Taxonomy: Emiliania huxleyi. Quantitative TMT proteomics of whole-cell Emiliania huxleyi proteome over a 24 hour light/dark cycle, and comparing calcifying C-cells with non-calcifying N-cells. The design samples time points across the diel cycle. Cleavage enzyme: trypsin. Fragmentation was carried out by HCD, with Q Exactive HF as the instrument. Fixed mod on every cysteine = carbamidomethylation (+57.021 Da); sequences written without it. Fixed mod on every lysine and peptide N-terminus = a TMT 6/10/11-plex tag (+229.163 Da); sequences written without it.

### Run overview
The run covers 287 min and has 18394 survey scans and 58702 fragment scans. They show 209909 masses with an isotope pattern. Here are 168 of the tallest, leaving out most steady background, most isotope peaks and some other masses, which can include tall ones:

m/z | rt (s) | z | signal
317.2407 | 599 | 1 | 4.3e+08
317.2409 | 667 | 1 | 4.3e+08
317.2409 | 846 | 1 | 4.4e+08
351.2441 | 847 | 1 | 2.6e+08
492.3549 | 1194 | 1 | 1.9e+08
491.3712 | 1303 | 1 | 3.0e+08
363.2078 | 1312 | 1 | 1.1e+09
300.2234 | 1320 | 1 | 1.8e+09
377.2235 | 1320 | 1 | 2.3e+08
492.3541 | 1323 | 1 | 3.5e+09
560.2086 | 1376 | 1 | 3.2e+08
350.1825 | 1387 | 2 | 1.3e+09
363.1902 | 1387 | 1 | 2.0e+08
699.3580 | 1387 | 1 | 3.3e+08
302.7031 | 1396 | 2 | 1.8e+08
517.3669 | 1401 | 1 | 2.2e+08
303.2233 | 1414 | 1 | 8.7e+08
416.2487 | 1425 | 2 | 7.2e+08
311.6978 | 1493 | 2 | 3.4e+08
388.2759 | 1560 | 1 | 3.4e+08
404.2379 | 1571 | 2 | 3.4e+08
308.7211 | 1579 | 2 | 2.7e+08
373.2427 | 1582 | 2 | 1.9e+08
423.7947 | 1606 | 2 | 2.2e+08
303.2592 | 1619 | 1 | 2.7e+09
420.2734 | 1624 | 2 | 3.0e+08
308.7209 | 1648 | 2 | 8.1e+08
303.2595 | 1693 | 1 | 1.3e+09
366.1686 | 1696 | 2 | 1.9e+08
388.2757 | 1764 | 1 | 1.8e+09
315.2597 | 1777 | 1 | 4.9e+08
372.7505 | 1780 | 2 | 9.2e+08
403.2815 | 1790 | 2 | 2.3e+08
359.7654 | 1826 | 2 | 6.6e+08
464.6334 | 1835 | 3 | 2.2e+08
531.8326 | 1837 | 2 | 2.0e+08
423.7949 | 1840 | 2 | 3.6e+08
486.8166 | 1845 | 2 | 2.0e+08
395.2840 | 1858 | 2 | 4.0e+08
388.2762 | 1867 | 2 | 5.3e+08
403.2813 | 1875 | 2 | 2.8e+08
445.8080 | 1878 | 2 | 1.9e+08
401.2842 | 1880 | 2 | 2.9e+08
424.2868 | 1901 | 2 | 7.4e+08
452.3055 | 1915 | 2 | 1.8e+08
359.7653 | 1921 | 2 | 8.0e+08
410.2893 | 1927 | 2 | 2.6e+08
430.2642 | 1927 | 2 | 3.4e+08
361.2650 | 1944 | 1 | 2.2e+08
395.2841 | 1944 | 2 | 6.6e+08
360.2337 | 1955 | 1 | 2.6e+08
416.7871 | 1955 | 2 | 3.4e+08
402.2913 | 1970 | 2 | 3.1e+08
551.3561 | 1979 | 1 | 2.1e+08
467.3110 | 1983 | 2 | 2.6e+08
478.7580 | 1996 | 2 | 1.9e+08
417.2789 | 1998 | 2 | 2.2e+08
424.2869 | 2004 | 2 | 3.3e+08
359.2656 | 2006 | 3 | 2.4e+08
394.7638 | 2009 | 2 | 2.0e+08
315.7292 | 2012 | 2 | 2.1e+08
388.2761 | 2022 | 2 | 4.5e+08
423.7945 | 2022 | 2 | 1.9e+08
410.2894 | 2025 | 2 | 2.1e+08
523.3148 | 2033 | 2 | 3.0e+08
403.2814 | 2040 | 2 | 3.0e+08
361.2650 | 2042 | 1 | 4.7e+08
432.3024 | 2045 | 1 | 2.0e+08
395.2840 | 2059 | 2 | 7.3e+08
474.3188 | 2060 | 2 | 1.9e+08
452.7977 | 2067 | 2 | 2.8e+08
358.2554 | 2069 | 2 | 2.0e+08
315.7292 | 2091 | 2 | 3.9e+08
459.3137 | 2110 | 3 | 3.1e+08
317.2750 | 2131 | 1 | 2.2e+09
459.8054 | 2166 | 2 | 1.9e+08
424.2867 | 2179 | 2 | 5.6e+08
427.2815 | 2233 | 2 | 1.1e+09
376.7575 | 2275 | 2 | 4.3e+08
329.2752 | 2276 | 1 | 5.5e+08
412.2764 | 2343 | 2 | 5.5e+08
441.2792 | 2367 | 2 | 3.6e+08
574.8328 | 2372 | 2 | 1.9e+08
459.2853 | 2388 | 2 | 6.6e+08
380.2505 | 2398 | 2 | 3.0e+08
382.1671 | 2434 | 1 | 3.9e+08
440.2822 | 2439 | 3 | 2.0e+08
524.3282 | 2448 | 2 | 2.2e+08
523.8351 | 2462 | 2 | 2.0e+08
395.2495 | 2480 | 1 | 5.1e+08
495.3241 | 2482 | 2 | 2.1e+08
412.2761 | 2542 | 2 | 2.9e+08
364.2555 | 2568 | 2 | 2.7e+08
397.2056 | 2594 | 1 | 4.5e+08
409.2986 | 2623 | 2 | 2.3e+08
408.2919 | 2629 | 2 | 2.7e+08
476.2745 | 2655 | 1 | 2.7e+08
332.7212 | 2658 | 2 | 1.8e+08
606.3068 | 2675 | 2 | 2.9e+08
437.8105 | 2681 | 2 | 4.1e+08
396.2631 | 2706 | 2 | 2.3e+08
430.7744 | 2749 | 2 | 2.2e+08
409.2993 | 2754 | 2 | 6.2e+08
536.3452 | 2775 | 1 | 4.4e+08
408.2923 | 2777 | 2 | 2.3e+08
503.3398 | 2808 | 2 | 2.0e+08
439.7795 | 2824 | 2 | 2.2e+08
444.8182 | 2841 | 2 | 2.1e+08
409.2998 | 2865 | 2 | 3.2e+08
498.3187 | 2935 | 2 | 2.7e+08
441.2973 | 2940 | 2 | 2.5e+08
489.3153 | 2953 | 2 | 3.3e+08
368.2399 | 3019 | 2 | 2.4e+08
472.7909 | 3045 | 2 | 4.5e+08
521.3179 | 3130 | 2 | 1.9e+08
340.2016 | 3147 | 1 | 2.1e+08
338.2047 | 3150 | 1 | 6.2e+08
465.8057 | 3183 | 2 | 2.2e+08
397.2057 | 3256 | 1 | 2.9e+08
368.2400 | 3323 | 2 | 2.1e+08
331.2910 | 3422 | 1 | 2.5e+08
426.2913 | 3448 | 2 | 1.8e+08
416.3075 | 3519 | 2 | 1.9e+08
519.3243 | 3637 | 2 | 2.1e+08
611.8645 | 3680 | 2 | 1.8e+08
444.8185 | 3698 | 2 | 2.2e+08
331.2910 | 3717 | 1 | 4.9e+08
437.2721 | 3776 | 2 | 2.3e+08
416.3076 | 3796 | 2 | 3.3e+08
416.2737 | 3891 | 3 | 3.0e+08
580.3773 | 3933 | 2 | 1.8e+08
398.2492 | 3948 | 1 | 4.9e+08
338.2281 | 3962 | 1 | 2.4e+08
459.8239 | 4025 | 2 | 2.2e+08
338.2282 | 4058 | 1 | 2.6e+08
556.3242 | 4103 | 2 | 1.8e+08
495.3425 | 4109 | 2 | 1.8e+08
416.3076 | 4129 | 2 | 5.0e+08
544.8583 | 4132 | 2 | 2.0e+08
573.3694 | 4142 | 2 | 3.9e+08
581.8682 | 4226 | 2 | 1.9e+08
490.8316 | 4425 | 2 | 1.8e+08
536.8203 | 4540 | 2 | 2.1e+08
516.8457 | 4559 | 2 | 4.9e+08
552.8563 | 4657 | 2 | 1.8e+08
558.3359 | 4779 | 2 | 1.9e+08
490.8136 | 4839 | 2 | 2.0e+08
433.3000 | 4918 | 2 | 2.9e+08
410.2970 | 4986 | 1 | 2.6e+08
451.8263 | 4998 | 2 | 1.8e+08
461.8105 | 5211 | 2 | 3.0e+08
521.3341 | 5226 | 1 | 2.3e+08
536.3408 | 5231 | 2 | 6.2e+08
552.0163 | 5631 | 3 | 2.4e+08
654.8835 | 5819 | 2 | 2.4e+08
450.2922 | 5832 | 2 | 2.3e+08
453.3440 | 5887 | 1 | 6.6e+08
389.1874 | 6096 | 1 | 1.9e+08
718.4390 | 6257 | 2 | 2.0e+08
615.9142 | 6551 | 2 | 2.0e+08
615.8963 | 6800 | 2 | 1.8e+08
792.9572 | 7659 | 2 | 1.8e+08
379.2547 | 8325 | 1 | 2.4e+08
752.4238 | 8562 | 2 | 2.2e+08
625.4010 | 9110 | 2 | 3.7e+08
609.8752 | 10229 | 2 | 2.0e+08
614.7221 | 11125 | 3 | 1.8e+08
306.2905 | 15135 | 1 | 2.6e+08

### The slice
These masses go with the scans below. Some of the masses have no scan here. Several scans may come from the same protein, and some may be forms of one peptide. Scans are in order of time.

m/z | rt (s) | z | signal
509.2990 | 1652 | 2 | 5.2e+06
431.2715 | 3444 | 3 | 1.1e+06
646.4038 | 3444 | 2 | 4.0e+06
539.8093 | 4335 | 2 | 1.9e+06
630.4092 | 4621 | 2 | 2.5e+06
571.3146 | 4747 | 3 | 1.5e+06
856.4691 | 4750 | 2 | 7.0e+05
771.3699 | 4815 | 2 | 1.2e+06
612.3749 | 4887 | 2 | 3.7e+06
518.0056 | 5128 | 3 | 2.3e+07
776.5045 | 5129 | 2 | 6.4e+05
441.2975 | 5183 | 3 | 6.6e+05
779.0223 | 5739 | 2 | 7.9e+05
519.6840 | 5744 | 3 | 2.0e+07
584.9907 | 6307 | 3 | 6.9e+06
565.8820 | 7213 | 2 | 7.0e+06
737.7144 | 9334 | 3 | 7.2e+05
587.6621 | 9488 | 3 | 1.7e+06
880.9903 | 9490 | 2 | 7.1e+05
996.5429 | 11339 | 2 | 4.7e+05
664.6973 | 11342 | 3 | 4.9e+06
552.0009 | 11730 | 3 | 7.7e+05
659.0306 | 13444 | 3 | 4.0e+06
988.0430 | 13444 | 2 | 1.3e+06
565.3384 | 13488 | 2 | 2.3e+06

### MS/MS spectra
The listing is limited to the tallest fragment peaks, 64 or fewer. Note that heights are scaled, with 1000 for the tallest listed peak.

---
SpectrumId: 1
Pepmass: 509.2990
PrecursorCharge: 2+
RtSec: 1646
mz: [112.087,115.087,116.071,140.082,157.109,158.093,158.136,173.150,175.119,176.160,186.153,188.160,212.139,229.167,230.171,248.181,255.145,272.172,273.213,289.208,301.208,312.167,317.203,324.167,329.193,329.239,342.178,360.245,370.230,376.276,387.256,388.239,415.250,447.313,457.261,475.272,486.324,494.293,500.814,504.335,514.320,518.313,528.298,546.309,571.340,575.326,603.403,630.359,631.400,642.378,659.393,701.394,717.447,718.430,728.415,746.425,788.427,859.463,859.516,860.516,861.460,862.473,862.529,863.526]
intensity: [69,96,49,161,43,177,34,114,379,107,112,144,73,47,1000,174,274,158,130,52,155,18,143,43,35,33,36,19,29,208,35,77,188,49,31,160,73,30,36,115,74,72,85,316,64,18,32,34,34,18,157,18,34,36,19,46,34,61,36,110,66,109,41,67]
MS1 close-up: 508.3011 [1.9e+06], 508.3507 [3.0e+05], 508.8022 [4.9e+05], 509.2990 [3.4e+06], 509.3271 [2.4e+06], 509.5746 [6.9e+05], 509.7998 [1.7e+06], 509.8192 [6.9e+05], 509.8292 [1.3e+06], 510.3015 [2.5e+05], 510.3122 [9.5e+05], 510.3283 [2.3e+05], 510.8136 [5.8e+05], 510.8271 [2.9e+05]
Interpreted peaks:
112.087,R-NH3 immonium
157.109,y1-H2O
158.093,y1-NH3
175.119,y1
230.171,cleaved tag
255.145,y2-NH3
272.172,y2
273.213,a1
301.208,b1
342.178,y3-NH3
360.245,a2
370.230,b2-H2O
388.239,b2
518.313,a4
528.298,b4-H2O
546.309,b4
630.359,y6
631.400,a5
659.393,b5
718.430,a6
728.415,b6-H2O
746.425,b6
Assignment: ASASLSPR
Conf.: fairly high
Source protein: Uncharacterized protein (EMIHUDRAFT_100131, R1CYC6)

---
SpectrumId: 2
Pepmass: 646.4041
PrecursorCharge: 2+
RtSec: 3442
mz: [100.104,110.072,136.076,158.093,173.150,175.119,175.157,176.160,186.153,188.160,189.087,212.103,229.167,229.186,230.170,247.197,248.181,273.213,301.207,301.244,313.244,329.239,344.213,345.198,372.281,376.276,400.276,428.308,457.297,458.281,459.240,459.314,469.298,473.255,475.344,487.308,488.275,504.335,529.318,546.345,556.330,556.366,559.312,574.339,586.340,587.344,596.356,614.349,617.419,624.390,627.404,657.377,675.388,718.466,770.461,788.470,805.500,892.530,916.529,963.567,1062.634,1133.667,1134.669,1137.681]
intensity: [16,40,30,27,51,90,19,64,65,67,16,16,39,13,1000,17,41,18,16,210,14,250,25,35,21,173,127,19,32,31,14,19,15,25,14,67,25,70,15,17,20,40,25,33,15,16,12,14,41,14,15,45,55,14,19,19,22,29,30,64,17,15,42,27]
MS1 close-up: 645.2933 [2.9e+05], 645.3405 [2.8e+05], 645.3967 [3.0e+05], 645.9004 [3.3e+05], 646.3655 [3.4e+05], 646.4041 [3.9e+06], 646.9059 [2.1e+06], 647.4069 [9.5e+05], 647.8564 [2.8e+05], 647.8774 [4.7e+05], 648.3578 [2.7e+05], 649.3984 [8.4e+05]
Interpreted peaks:
230.170,cleaved tag
301.244,a1
329.239,b1
372.281,a2
376.276,y1
400.276,b2
459.314,a3
469.298,b3-H2O
487.308,b3
504.335,y2
546.345,a4
556.330,b4-H2O
574.339,b4
617.419,y3
657.377,b5-H2O
675.388,b5
718.466,y4
770.461,b6-H2O
788.470,b6
805.500,y5
892.530,y6
916.529,b7
963.567,y7
Assignment: VASSTLQK
Conf.: high
Source protein: Uncharacterized protein (EHUX00137_LOCUS43580, A0A7S3TSQ5)

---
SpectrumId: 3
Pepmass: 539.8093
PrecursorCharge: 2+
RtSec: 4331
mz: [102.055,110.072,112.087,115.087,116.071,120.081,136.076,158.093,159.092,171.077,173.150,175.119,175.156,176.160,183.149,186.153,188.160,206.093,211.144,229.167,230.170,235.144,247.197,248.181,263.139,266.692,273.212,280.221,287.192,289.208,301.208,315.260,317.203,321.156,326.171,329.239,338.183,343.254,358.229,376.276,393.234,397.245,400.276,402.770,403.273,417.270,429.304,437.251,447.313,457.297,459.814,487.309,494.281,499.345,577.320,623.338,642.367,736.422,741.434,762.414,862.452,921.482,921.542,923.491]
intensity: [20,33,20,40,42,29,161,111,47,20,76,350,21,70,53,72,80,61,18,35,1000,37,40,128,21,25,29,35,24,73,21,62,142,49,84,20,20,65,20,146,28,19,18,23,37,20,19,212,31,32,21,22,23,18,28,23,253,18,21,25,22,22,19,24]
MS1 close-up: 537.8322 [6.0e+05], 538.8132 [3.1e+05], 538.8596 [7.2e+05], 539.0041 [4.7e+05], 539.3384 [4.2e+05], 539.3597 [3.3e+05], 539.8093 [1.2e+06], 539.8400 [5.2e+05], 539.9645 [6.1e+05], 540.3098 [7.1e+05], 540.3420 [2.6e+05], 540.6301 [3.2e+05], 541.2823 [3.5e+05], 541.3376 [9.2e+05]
Interpreted peaks: -
Assignment: not identified

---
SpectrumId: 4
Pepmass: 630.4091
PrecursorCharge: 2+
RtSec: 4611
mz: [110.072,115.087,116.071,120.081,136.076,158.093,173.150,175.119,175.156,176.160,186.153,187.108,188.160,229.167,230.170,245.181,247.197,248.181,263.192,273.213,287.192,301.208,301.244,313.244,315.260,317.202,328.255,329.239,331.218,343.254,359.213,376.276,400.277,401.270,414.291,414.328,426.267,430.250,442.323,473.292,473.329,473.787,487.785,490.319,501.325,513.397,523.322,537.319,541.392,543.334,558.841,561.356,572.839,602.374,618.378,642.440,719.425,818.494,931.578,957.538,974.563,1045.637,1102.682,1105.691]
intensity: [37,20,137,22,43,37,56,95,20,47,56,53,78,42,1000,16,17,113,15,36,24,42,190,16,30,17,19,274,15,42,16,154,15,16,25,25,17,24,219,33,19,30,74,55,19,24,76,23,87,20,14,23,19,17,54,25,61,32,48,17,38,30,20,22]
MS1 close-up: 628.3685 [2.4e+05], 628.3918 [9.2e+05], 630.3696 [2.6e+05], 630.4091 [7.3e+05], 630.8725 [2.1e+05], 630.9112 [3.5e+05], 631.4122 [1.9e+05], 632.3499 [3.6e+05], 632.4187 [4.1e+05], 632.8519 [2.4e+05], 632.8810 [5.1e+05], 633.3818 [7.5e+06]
Interpreted peaks:
230.170,cleaved tag
301.244,a1
329.239,b1
376.276,y1
414.328,a2
442.323,b2
473.292,y2-NH3
490.319,y2
513.397,a3
541.392,b3
561.356,y3
618.378,y4
642.440,b4
719.425,y5
818.494,y6
931.578,y7
Assignment: VLVTGANK
Conf.: high
Source protein: Ketoreductase domain-containing protein (EHUX00137_LOCUS54, A0A7S3RCS0)

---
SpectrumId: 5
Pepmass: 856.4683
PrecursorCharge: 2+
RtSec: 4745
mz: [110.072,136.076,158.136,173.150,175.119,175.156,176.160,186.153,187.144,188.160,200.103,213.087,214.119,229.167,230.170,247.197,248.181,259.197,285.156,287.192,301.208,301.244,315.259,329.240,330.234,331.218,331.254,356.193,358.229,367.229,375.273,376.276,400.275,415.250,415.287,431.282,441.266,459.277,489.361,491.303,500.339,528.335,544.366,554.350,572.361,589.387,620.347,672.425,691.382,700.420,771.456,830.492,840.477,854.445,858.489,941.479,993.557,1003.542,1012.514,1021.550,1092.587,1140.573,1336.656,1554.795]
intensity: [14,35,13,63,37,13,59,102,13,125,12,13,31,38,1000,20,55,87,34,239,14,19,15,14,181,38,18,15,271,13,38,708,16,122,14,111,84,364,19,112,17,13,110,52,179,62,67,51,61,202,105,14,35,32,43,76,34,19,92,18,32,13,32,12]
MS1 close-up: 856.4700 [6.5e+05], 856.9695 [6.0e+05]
Interpreted peaks:
136.076,Y immonium
200.103,internal QA
230.170,cleaved tag
259.197,a1
287.192,b1
330.234,a2
358.229,b2
376.276,y1
431.282,a3
441.266,b3-H2O
459.277,b3
491.303,y2
544.366,a4
554.350,b4-H2O
572.361,b4
620.347,y3
672.425,a5
691.382,y4
700.420,b5
771.456,b6
830.492,a7
840.477,b7-H2O
854.445,y5
858.489,b7
941.479,y6
993.557,a8
1003.542,b8-H2O
1012.514,y7
1021.550,b8
1092.587,b9
1140.573,y8
1336.656,b11
Assignment: GATIQASYAEDK
Conf.: high
Source protein: Uncharacterized protein (EHUX00137_LOCUS43580, A0A7S3TSQ5)

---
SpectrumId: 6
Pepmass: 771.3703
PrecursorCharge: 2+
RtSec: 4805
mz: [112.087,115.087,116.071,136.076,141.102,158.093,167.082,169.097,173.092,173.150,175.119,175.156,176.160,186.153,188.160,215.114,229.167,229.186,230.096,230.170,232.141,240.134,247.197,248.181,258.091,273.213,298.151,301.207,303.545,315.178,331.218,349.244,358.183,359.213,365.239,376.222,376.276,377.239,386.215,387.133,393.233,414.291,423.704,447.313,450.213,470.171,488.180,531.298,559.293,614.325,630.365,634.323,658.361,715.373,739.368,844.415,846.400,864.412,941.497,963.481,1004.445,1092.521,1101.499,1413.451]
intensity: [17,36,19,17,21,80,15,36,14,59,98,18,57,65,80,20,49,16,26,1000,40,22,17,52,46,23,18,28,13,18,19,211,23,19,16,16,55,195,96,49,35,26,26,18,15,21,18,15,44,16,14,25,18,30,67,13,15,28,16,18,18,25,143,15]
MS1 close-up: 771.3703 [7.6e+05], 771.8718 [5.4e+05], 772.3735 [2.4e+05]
Interpreted peaks:
112.087,R-NH3 immonium
158.093,y1-NH3
175.119,y1
215.114,y2-NH3
230.170,cleaved tag
232.141,y2
315.178,y3-CH4SO
349.244,a1
377.239,b1
386.215,y4-CH4SO
387.133,internal PCE
450.213,y4
488.180,internal PCET
614.325,y6-CH4SO
634.323,b3
715.373,y7-CH4SO
739.368,p-CH4SO++
844.415,y8-CH4SO
846.400,b5-H2O
864.412,b5
963.481,b6
1004.445,y9-CH4SO
1092.521,b7
1101.499,y10-CH4SO
Assignment: FPCETVEAM[+15.9949]GR
Conf.: high
Source protein: Pyruvate kinase (EMIHUDRAFT_439215, R1EEU6)

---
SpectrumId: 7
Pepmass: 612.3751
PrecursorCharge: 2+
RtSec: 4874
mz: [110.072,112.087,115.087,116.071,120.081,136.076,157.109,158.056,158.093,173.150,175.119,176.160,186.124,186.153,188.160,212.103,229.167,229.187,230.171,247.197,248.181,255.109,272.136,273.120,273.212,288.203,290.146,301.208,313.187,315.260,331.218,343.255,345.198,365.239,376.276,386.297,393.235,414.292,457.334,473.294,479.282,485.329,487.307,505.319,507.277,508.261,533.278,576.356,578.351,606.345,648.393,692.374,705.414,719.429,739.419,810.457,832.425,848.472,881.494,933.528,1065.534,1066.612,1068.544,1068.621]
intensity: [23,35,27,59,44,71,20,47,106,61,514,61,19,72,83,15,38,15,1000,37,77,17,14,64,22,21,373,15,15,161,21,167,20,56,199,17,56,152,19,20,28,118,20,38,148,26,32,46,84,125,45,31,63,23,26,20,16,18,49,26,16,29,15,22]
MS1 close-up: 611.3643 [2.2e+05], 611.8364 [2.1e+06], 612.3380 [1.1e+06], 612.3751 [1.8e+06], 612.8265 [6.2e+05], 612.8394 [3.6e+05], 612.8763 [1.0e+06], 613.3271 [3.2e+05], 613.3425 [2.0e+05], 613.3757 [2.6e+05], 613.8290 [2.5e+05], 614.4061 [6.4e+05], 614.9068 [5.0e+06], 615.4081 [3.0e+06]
Interpreted peaks:
136.076,Y immonium
230.171,cleaved tag
315.260,a1
343.255,b1
376.276,y1
386.297,a2
414.292,b2
457.334,a3
485.329,b3
487.307,y2-H2O
505.319,y2
576.356,y3
648.393,b4
719.429,b5
739.419,y4
810.457,y5
848.472,b6
881.494,y6
Assignment: IAAYAEK
Conf.: high
Source protein: Uncharacterized protein (EHUX00137_LOCUS43580, A0A7S3TSQ5)

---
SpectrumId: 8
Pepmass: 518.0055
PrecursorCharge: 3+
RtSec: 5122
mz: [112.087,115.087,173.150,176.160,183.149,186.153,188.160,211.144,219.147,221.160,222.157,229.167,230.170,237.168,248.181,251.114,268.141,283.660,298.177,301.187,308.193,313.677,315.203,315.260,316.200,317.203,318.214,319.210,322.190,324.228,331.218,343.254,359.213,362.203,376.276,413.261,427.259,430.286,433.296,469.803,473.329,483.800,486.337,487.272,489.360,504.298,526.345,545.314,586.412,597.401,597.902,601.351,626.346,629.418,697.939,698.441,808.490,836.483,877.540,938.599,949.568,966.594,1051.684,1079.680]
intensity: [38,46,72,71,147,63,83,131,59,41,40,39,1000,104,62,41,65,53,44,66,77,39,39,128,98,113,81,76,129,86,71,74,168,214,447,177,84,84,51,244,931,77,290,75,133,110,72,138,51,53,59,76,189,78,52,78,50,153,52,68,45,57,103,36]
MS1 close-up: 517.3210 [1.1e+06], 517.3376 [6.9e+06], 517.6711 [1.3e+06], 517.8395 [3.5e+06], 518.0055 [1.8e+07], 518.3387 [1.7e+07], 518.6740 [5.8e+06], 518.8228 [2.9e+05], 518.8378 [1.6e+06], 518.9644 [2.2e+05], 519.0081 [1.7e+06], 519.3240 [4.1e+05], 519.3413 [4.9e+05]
Interpreted peaks:
112.087,R-NH3 immonium
230.170,cleaved tag
237.168,y2++
313.677,b3-NH3++
322.190,b3++
324.228,internal PLI
331.218,a1
359.213,b1
362.203,b4-NH3++
376.276,y1
427.259,b5++
473.329,y2
483.800,b6++
487.272,b2
586.412,y3
597.401,y8++
597.902,y8++ M+1
626.346,b3-NH3
836.483,b5-NH3
938.599,a6
949.568,b6-NH3
966.594,b6
1051.684,a7
1079.680,b7
Assignment: EQRPLIIPK
Conf.: high
Source protein: Pyruvate kinase (EMIHUDRAFT_439215, R1EEU6)

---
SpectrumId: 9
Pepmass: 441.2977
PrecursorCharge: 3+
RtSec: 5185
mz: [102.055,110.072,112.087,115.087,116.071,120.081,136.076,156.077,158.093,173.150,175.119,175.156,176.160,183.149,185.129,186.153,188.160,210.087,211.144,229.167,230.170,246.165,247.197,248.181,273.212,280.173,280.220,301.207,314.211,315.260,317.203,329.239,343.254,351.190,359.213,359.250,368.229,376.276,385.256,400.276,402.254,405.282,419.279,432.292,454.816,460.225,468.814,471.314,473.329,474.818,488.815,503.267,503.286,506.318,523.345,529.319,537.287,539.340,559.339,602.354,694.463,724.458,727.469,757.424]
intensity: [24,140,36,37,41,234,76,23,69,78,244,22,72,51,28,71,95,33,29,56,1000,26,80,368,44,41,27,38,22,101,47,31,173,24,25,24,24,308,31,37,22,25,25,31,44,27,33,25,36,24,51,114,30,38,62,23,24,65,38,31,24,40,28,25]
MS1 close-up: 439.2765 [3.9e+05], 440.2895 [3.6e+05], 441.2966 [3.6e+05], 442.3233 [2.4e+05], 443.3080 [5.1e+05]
Interpreted peaks:
112.087,R-NH3 immonium
158.093,y1-NH3
175.119,y1
230.170,cleaved tag
314.211,b3++
315.260,a1
343.254,b1
368.229,y3-NH3
385.256,y3
419.279,b5++
468.814,b6++
471.314,b2
694.463,y6
Assignment: LQRPLVPIR selected as M+1
Conf.: high
Source protein: Uncharacterized protein (EMIHUDRAFT_100131, R1CYC6)

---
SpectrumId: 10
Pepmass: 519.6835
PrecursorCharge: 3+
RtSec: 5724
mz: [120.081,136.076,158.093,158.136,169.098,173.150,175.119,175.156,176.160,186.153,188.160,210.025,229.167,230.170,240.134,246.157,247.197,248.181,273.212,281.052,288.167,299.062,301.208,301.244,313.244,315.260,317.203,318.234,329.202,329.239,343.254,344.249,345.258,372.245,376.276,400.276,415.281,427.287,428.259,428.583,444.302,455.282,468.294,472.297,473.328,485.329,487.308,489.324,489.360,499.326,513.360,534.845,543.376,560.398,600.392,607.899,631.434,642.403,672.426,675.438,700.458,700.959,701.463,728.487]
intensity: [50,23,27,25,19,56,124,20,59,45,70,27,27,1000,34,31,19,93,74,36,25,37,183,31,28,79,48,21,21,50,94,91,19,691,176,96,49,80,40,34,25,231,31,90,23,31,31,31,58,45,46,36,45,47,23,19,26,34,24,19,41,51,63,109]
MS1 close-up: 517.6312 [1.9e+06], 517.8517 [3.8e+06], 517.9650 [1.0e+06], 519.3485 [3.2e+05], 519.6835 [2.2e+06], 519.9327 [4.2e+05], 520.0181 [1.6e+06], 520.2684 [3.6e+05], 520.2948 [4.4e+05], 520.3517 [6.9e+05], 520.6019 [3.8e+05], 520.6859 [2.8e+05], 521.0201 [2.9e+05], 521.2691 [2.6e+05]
Interpreted peaks:
230.170,cleaved tag
315.260,a1
343.254,b1
376.276,y1
415.281,b3++
444.302,a2
472.297,b2
489.360,y2
499.326,b5++
534.845,b6++
543.376,y6++
560.398,y3
607.899,y7++
631.434,y4
728.487,y5
Assignment: IEKPAALK
Conf.: high
Source protein: Pyruvate kinase (EMIHUDRAFT_439215, R1EEU6)

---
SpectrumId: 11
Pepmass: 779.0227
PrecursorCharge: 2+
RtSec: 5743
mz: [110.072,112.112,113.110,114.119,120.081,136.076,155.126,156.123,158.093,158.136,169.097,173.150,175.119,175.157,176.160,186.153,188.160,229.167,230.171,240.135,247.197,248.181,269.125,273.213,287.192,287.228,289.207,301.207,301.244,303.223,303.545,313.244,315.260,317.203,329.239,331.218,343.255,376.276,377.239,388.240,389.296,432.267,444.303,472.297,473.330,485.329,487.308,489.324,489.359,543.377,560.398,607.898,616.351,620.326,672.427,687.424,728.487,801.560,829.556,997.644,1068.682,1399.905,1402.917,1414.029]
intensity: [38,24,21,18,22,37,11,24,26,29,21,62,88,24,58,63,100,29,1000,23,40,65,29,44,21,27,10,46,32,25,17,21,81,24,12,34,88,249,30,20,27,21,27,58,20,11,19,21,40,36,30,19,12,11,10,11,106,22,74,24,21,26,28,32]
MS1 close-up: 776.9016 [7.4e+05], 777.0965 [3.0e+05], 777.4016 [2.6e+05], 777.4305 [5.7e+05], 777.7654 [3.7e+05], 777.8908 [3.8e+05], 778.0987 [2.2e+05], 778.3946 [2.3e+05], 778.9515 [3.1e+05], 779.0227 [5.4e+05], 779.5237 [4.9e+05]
Same neutral mass as scan 10, at another charge and at about the same time. Recurring here: scan 10's b1, b2, y1, y2, y3, y5, y6++ and y7++.
Interpreted peaks:
230.171,cleaved tag
240.135,internal PAA
315.260,a1
343.255,b1
376.276,y1
444.303,a2
472.297,b2
489.359,y2
543.377,y6++
560.398,y3
607.898,y7++
728.487,y5
801.560,a3
829.556,b3
997.644,b5
1068.682,b6
Assignment: IEKPAALK
Conf.: high
Source protein: Pyruvate kinase (EMIHUDRAFT_439215, R1EEU6)

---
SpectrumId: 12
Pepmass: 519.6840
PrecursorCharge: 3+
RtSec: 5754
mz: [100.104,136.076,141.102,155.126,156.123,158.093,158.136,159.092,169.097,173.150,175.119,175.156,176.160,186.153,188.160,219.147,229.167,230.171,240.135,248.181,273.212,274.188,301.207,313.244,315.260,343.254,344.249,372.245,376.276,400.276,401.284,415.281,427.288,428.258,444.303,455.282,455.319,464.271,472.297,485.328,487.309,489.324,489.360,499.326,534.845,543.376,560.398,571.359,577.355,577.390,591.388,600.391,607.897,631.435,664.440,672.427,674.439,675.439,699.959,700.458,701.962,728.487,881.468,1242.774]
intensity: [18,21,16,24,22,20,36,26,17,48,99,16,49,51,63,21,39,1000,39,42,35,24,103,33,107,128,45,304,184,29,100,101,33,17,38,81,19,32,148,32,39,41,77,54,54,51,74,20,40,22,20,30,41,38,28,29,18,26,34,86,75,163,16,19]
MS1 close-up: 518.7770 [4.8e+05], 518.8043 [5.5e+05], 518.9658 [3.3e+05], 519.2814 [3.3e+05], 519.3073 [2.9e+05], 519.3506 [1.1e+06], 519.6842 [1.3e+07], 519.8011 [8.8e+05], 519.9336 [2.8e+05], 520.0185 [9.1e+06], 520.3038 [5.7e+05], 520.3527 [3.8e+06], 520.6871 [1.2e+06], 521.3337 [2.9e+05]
Same neutral mass as scan 11, in a different charge state and at about the same time. Recurring here: that scan's b1, b2, y1, y2, y3, y5, y6++ and y7++.
Interpreted peaks:
230.171,cleaved tag
240.135,internal PAA
315.260,a1
343.254,b1
376.276,y1
415.281,b3++
444.303,a2
472.297,b2
489.360,y2
499.326,b5++
534.845,b6++
543.376,y6++
560.398,y3
591.388,b7++
607.897,y7++
631.435,y4
728.487,y5
Assignment: IEKPAALK
Conf.: high
Source protein: Pyruvate kinase (EMIHUDRAFT_439215, R1EEU6)

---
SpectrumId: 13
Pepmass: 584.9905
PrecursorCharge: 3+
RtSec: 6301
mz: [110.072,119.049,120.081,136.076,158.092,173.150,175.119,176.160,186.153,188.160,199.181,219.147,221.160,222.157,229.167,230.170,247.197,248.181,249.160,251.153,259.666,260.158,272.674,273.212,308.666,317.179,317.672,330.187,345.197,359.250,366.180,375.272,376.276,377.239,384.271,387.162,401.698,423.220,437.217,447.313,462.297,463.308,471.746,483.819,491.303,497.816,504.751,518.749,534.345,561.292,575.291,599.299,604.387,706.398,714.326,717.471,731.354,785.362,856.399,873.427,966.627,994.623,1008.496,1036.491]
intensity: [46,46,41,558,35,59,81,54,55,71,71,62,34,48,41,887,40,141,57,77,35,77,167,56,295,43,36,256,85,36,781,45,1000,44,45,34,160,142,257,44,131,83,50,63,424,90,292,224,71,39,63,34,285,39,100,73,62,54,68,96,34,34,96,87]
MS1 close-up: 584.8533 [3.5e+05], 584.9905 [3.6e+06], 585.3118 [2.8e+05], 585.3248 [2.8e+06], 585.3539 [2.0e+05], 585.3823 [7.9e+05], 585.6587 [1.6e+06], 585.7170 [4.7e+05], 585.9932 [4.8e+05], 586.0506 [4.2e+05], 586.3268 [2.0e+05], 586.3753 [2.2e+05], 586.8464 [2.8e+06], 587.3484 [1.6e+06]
Interpreted peaks:
136.076,Y immonium
230.170,cleaved tag
251.153,b2++
308.666,b3++
345.197,b1
359.250,y1-NH3
366.180,b4++
376.276,y1
387.162,internal RDD
401.698,b5++
437.217,b6++
491.303,y2
518.749,b7++
575.291,b8++
599.299,b3-NH3
604.387,y3
714.326,b4-NH3
717.471,y4
731.354,b4
785.362,b5-NH3
856.399,b6-NH3
873.427,b6
1008.496,a7
1036.491,b7
Assignment: DRDDAAYLIDK
Conf.: high
Source protein: Pyruvate kinase (EMIHUDRAFT_439215, R1EEU6)

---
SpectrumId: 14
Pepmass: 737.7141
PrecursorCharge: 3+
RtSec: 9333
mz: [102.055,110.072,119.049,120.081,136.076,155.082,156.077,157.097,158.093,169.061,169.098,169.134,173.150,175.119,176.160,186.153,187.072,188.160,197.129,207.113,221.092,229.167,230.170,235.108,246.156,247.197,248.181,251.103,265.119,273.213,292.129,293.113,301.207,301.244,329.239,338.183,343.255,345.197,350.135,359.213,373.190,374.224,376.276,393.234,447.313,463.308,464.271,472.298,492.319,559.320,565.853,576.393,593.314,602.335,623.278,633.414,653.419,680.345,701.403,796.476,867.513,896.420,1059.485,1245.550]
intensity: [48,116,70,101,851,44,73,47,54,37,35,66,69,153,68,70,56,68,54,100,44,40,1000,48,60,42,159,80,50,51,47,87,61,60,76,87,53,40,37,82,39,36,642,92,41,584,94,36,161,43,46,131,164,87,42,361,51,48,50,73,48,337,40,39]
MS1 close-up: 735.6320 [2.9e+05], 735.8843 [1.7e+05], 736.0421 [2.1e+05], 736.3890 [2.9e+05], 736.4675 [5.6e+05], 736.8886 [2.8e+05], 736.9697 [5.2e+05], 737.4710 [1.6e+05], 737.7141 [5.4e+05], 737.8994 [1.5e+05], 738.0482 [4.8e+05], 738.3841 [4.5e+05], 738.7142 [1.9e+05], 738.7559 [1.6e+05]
Interpreted peaks:
102.055,E immonium
136.076,Y immonium
157.097,internal GV
169.061,internal EG-H2O
187.072,internal EG
207.113,internal AY-CO
221.092,internal YG
230.170,cleaved tag
235.108,internal AY
265.119,internal YE-CO
292.129,internal AYG
293.113,internal YE
350.135,internal YEG
376.276,y1
393.234,b1
463.308,y2
464.271,b2
576.393,y3
593.314,b3
633.414,y4
680.345,b4
796.476,y5
867.513,y6
896.420,b6
1059.485,b7
1245.550,b9
Assignment: YAESTDYEGVAYGLSK
Conf.: high
Source protein: Ketoreductase domain-containing protein (EHUX00137_LOCUS54, A0A7S3RCS0)

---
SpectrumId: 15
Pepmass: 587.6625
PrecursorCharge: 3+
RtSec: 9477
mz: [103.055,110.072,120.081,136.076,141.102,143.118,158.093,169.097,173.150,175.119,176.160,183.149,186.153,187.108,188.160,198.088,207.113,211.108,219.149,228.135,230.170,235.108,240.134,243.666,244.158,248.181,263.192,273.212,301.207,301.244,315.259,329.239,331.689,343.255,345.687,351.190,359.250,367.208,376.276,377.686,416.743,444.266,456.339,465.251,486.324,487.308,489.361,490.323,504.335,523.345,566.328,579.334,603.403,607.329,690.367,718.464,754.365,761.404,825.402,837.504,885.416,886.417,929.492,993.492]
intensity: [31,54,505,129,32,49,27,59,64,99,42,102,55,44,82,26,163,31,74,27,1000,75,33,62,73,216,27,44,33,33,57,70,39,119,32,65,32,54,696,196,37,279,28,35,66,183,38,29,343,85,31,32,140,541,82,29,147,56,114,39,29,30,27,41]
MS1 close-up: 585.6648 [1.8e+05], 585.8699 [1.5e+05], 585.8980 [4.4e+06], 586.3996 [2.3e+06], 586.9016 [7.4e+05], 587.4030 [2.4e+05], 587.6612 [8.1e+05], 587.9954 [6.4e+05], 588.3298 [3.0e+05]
Interpreted peaks:
120.081,F immonium
136.076,Y immonium
169.097,internal VS-H2O
187.108,internal VS
207.113,internal SF-CO
228.135,internal VQ
230.170,cleaved tag
235.108,internal SF
244.158,y2-NH3++
301.244,a1
329.239,b1
359.250,y1-NH3
376.276,y1
444.266,b2
486.324,y2-H2O
487.308,y2-NH3
504.335,y2
566.328,p-CH4SO+++
579.334,a3
603.403,y3
607.329,b3
690.367,b4-CH4SO
754.365,b4
761.404,b5-CH4SO
825.402,b5
837.504,y5
993.492,b7-H2O
Assignment: VDYM[+15.9949]AVSFVQK
Conf.: high
Source protein: Pyruvate kinase (EMIHUDRAFT_439215, R1EEU6)

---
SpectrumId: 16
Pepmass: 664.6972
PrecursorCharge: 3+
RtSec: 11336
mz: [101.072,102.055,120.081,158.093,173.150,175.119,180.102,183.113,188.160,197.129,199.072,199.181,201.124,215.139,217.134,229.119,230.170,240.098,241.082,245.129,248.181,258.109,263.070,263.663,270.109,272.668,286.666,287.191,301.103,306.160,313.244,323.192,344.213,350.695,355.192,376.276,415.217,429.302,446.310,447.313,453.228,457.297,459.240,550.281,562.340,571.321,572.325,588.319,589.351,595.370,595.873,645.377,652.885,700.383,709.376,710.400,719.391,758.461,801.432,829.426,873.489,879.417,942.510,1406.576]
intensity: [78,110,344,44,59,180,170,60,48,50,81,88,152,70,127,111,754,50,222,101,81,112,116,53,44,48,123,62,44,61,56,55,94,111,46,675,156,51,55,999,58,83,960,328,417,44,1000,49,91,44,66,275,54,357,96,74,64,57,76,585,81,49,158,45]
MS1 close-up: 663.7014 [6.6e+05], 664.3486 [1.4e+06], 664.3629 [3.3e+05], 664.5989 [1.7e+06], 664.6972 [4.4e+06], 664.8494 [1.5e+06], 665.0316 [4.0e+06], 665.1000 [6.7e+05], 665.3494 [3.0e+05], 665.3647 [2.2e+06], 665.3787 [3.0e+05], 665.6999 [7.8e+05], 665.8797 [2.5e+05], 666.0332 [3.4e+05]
Interpreted peaks:
101.072,Q immonium
102.055,E immonium
201.124,internal DI-CO
229.119,internal DI
230.170,cleaved tag
240.098,internal QE-H2O
258.109,internal QE
263.070,internal M[+15.9949]D
272.668,y3-H2O++
287.191,b1
323.192,y4-CH4SO++
344.213,b2
355.192,y4++
376.276,y1
429.302,y2-H2O
447.313,y2
459.240,b3
562.340,y3
572.325,b4
645.377,y4-CH4SO
700.383,b5
709.376,y4
758.461,y5-CH4SO
801.432,a6
829.426,b6
873.489,y6-CH4SO
942.510,b7
Assignment: GGDIQELIDIM[+15.9949]DAK
Conf.: high
Source protein: Pyruvate kinase (EMIHUDRAFT_439215, R1EEU6)
Likely also present: GGLDFLKDDENINSQPFMR, charge 4, m/z 664.35; its peaks: y1 175.119, y2 306.160, y3 453.228, b3 457.297, y4 550.281, b5 719.391, y7 879.417

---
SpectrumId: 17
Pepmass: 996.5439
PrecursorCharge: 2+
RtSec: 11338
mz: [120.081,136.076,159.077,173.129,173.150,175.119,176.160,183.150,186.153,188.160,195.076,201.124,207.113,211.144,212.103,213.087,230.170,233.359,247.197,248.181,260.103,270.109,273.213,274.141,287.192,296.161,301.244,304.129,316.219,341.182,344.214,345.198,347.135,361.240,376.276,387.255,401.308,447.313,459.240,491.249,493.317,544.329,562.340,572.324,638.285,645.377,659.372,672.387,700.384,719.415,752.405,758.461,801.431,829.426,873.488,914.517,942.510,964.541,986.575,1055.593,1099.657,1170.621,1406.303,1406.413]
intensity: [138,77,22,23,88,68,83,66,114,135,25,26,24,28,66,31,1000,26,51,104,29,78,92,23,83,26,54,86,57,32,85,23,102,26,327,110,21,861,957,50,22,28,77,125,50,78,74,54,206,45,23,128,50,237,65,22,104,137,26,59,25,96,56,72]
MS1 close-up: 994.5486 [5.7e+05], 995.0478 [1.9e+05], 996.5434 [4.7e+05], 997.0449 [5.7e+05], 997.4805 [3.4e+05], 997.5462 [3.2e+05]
Same neutral mass as scan 16, at another charge and at about the same time. The peaks in common include scan 16's b3, b4, b5, b6, b7, y1, y2 and y3.
Interpreted peaks:
230.170,cleaved tag
287.192,b1
316.219,a2
344.214,b2
376.276,y1
447.313,y2
459.240,b3
544.329,y3-H2O
562.340,y3
572.324,b4
645.377,y4-CH4SO
672.387,a5
700.384,b5
758.461,y5-CH4SO
801.431,a6
829.426,b6
873.488,y6-CH4SO
914.517,a7
942.510,b7
964.541,p-CH4SO++
986.575,y7-CH4SO
1055.593,b8
1099.657,y8-CH4SO
1170.621,b9
Assignment: GGDIQELIDIM[+15.9949]DAK
Conf.: high
Source protein: Pyruvate kinase (EMIHUDRAFT_439215, R1EEU6)

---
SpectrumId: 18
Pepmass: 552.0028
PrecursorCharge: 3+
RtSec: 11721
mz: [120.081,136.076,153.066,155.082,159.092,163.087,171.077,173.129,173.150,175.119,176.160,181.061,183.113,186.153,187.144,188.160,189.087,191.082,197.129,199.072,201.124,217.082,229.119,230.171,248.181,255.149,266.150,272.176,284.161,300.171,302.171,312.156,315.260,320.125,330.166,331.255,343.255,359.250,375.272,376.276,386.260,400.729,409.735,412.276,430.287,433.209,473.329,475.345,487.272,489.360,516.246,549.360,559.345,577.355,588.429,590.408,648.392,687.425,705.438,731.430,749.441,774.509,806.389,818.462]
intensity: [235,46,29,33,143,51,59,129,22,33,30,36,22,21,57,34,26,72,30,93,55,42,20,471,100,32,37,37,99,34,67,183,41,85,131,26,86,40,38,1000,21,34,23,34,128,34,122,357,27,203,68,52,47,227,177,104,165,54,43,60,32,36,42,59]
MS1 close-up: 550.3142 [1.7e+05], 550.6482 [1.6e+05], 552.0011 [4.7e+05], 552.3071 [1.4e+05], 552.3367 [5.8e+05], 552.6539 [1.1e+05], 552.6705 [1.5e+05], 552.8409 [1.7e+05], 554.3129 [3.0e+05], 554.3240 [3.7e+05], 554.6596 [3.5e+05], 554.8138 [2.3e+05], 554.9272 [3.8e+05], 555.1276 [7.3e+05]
Interpreted peaks: -
Assignment: unknown

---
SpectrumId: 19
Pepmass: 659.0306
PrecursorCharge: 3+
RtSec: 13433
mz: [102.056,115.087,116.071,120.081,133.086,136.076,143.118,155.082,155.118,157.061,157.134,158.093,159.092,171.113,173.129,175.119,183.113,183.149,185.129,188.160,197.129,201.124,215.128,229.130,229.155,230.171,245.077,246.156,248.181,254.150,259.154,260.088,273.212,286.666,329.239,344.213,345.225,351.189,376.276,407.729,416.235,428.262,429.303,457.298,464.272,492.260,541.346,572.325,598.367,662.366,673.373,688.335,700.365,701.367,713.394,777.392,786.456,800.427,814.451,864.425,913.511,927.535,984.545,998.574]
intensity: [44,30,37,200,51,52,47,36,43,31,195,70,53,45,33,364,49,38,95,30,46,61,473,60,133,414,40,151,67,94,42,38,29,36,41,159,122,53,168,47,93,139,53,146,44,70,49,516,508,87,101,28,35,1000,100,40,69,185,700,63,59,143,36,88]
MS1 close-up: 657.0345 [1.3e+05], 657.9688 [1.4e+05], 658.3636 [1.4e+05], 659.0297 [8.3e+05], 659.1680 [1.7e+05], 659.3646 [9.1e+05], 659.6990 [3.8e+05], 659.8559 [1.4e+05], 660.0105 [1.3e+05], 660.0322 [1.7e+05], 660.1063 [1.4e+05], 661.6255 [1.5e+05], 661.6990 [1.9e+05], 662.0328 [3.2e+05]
Interpreted peaks:
102.056,E immonium
143.118,internal GL-CO
157.134,internal LA-CO
158.093,y1-NH3
171.113,internal GL
173.129,internal LS-CO
175.119,y1
183.113,internal LS-H2O
185.129,internal LA
201.124,internal LS
229.130,y2-NH3
230.171,cleaved tag
245.077,internal DE
246.156,y2
260.088,internal SDG
344.213,b1
345.225,y3
428.262,y4-CH4SO
429.303,a2
457.298,b2
492.260,y4
541.346,y5-CH4SO
572.325,b3
598.367,y6-CH4SO
662.366,y6
673.373,a4
701.367,b4
713.394,y7-CH4SO
777.392,y7
786.456,a5
800.427,y8-CH4SO
814.451,b5
864.425,y8
913.511,y9-CH4SO
927.535,b6
984.545,y10-CH4SO
998.574,b7
Assignment: NIDEILALSDGLM[+15.9949]VAR
Conf.: high
Source protein: Pyruvate kinase (EMIHUDRAFT_439215, R1EEU6)

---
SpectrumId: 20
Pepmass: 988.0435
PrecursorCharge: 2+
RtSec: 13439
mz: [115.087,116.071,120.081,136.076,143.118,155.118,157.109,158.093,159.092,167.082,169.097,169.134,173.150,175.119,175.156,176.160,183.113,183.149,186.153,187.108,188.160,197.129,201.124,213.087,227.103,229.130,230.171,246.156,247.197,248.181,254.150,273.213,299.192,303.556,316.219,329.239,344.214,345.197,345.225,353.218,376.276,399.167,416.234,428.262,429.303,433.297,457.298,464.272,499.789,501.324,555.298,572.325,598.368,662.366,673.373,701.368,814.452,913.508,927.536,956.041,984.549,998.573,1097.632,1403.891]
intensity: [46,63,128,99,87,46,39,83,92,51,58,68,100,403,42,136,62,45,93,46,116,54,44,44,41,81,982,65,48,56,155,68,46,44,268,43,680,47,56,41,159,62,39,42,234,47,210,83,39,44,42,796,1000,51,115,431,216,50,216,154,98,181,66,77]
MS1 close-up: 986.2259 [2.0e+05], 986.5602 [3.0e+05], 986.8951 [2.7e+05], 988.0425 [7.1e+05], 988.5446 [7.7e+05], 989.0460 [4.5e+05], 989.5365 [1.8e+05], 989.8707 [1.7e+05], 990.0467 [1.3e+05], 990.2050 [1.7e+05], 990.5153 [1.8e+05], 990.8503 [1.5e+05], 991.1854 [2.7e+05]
Same neutral mass as scan 19, in a different charge state and at about the same time. Shared peaks include scan 19's b4, b5, b6, b7, y1, y2, y3 and y6.
Interpreted peaks:
157.109,y1-H2O
158.093,y1-NH3
175.119,y1
183.113,internal LS-H2O
201.124,internal LS
229.130,y2-NH3
230.171,cleaved tag
246.156,y2
316.219,a1
344.214,b1
345.225,y3
428.262,y4-CH4SO
429.303,a2
457.298,b2
555.298,b3-NH3
572.325,b3
598.368,y6-CH4SO
662.366,y6
673.373,a4
701.368,b4
814.452,b5
913.508,y9-CH4SO
927.536,b6
956.041,p-CH4SO++
984.549,y10-CH4SO
998.573,b7
1097.632,y11-CH4SO
Assignment: NIDEILALSDGLM[+15.9949]VAR
Conf.: high
Source protein: Pyruvate kinase (EMIHUDRAFT_439215, R1EEU6)

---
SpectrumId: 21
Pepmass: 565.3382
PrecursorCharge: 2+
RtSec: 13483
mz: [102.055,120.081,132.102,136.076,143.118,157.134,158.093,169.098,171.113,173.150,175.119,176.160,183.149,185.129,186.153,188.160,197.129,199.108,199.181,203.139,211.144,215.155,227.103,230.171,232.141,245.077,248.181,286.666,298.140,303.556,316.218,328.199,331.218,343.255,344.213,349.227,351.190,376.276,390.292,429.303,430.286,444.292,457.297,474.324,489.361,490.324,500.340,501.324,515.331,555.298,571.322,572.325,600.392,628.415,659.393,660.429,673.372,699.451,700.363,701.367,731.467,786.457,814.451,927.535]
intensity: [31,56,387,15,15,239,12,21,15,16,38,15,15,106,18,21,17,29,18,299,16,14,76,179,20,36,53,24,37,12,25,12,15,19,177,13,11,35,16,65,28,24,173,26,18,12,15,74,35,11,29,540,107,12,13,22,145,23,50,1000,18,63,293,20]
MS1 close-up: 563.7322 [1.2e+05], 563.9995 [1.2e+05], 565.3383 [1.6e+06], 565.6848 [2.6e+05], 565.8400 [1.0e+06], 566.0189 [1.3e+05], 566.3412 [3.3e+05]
Against scan 19, the neutral mass is about 845.41 Da lighter. Shared peaks include scan 19's b1, b2, b3, b4, b5 and b6.
Interpreted peaks:
102.055,E immonium
132.102,y1
185.129,y2-H2O
203.139,y2
230.171,cleaved tag
245.077,internal DE
344.213,b1
429.303,y4
457.297,b2
555.298,b3-NH3
572.325,b3
673.372,y6
701.367,b4
786.457,y7
814.451,b5
927.535,b6
Assignment: NIDEILAL
Conf.: high
Source protein: Pyruvate kinase (EMIHUDRAFT_439215, R1EEU6)

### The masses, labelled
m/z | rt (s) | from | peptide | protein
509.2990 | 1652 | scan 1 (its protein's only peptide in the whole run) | ASASLSPR | Uncharacterized protein (R1CYC6) (rests on one peptide)
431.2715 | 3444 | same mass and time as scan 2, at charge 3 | VASSTLQK | Uncharacterized protein (A0A7S3TSQ5)
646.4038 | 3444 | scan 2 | VASSTLQK | Uncharacterized protein (A0A7S3TSQ5)
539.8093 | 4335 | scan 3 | no label | -
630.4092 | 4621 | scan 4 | VLVTGANK | Ketoreductase domain-containing protein (A0A7S3RCS0)
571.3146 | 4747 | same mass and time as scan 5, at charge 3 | GATIQASYAEDK | Uncharacterized protein (A0A7S3TSQ5)
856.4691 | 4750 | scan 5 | GATIQASYAEDK | Uncharacterized protein (A0A7S3TSQ5)
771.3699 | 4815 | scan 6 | FPCETVEAM[+15.9949]GR | Pyruvate kinase (R1EEU6)
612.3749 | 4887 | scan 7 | IAAYAEK | Uncharacterized protein (A0A7S3TSQ5)
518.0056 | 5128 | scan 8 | EQRPLIIPK | Pyruvate kinase (R1EEU6)
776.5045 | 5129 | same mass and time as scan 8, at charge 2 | EQRPLIIPK | Pyruvate kinase (R1EEU6)
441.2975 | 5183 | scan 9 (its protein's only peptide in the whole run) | LQRPLVPIR selected as M+1 | Uncharacterized protein (R1CYC6) (rests on one peptide)
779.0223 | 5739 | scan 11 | IEKPAALK | Pyruvate kinase (R1EEU6)
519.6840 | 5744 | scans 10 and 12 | IEKPAALK | Pyruvate kinase (R1EEU6)
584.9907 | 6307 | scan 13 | DRDDAAYLIDK | Pyruvate kinase (R1EEU6)
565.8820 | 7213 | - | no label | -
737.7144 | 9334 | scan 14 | YAESTDYEGVAYGLSK | Ketoreductase domain-containing protein (A0A7S3RCS0)
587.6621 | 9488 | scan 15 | VDYM[+15.9949]AVSFVQK | Pyruvate kinase (R1EEU6)
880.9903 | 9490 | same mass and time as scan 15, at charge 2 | VDYM[+15.9949]AVSFVQK | Pyruvate kinase (R1EEU6)
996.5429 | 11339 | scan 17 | GGDIQELIDIM[+15.9949]DAK | Pyruvate kinase (R1EEU6)
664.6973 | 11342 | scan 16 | GGDIQELIDIM[+15.9949]DAK | Pyruvate kinase (R1EEU6)
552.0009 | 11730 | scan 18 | no label | -
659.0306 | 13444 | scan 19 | NIDEILALSDGLM[+15.9949]VAR | Pyruvate kinase (R1EEU6)
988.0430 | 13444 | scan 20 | NIDEILALSDGLM[+15.9949]VAR | Pyruvate kinase (R1EEU6)
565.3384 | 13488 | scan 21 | NIDEILAL | Pyruvate kinase (R1EEU6)

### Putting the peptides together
- Scans 1 and 9: 2 peptides of Uncharacterized protein (EMIHUDRAFT_100131, R1CYC6). These scans cover residues 1000-1008 and 1029-1036 of its 1146 residues.
- Scans 2, 5 and 7: 3 peptides of Uncharacterized protein (EHUX00137_LOCUS43580, A0A7S3TSQ5). These scans cover residues 127-138, 152-159 and 179-185 of its 198 residues.
- Scans 4 and 14: 2 peptides of Ketoreductase domain-containing protein (EHUX00137_LOCUS54, A0A7S3RCS0). These scans cover residues 46-53 and 214-229 of its 321 residues.
- Scans 6, 8, 10, 11, 12, 13, 15, 16, 17, 19, 20 and 21: 8 peptides of Pyruvate kinase (EMIHUDRAFT_439215, R1EEU6). These scans cover residues 312-347, 352-384 and 460-470 of its 486 residues.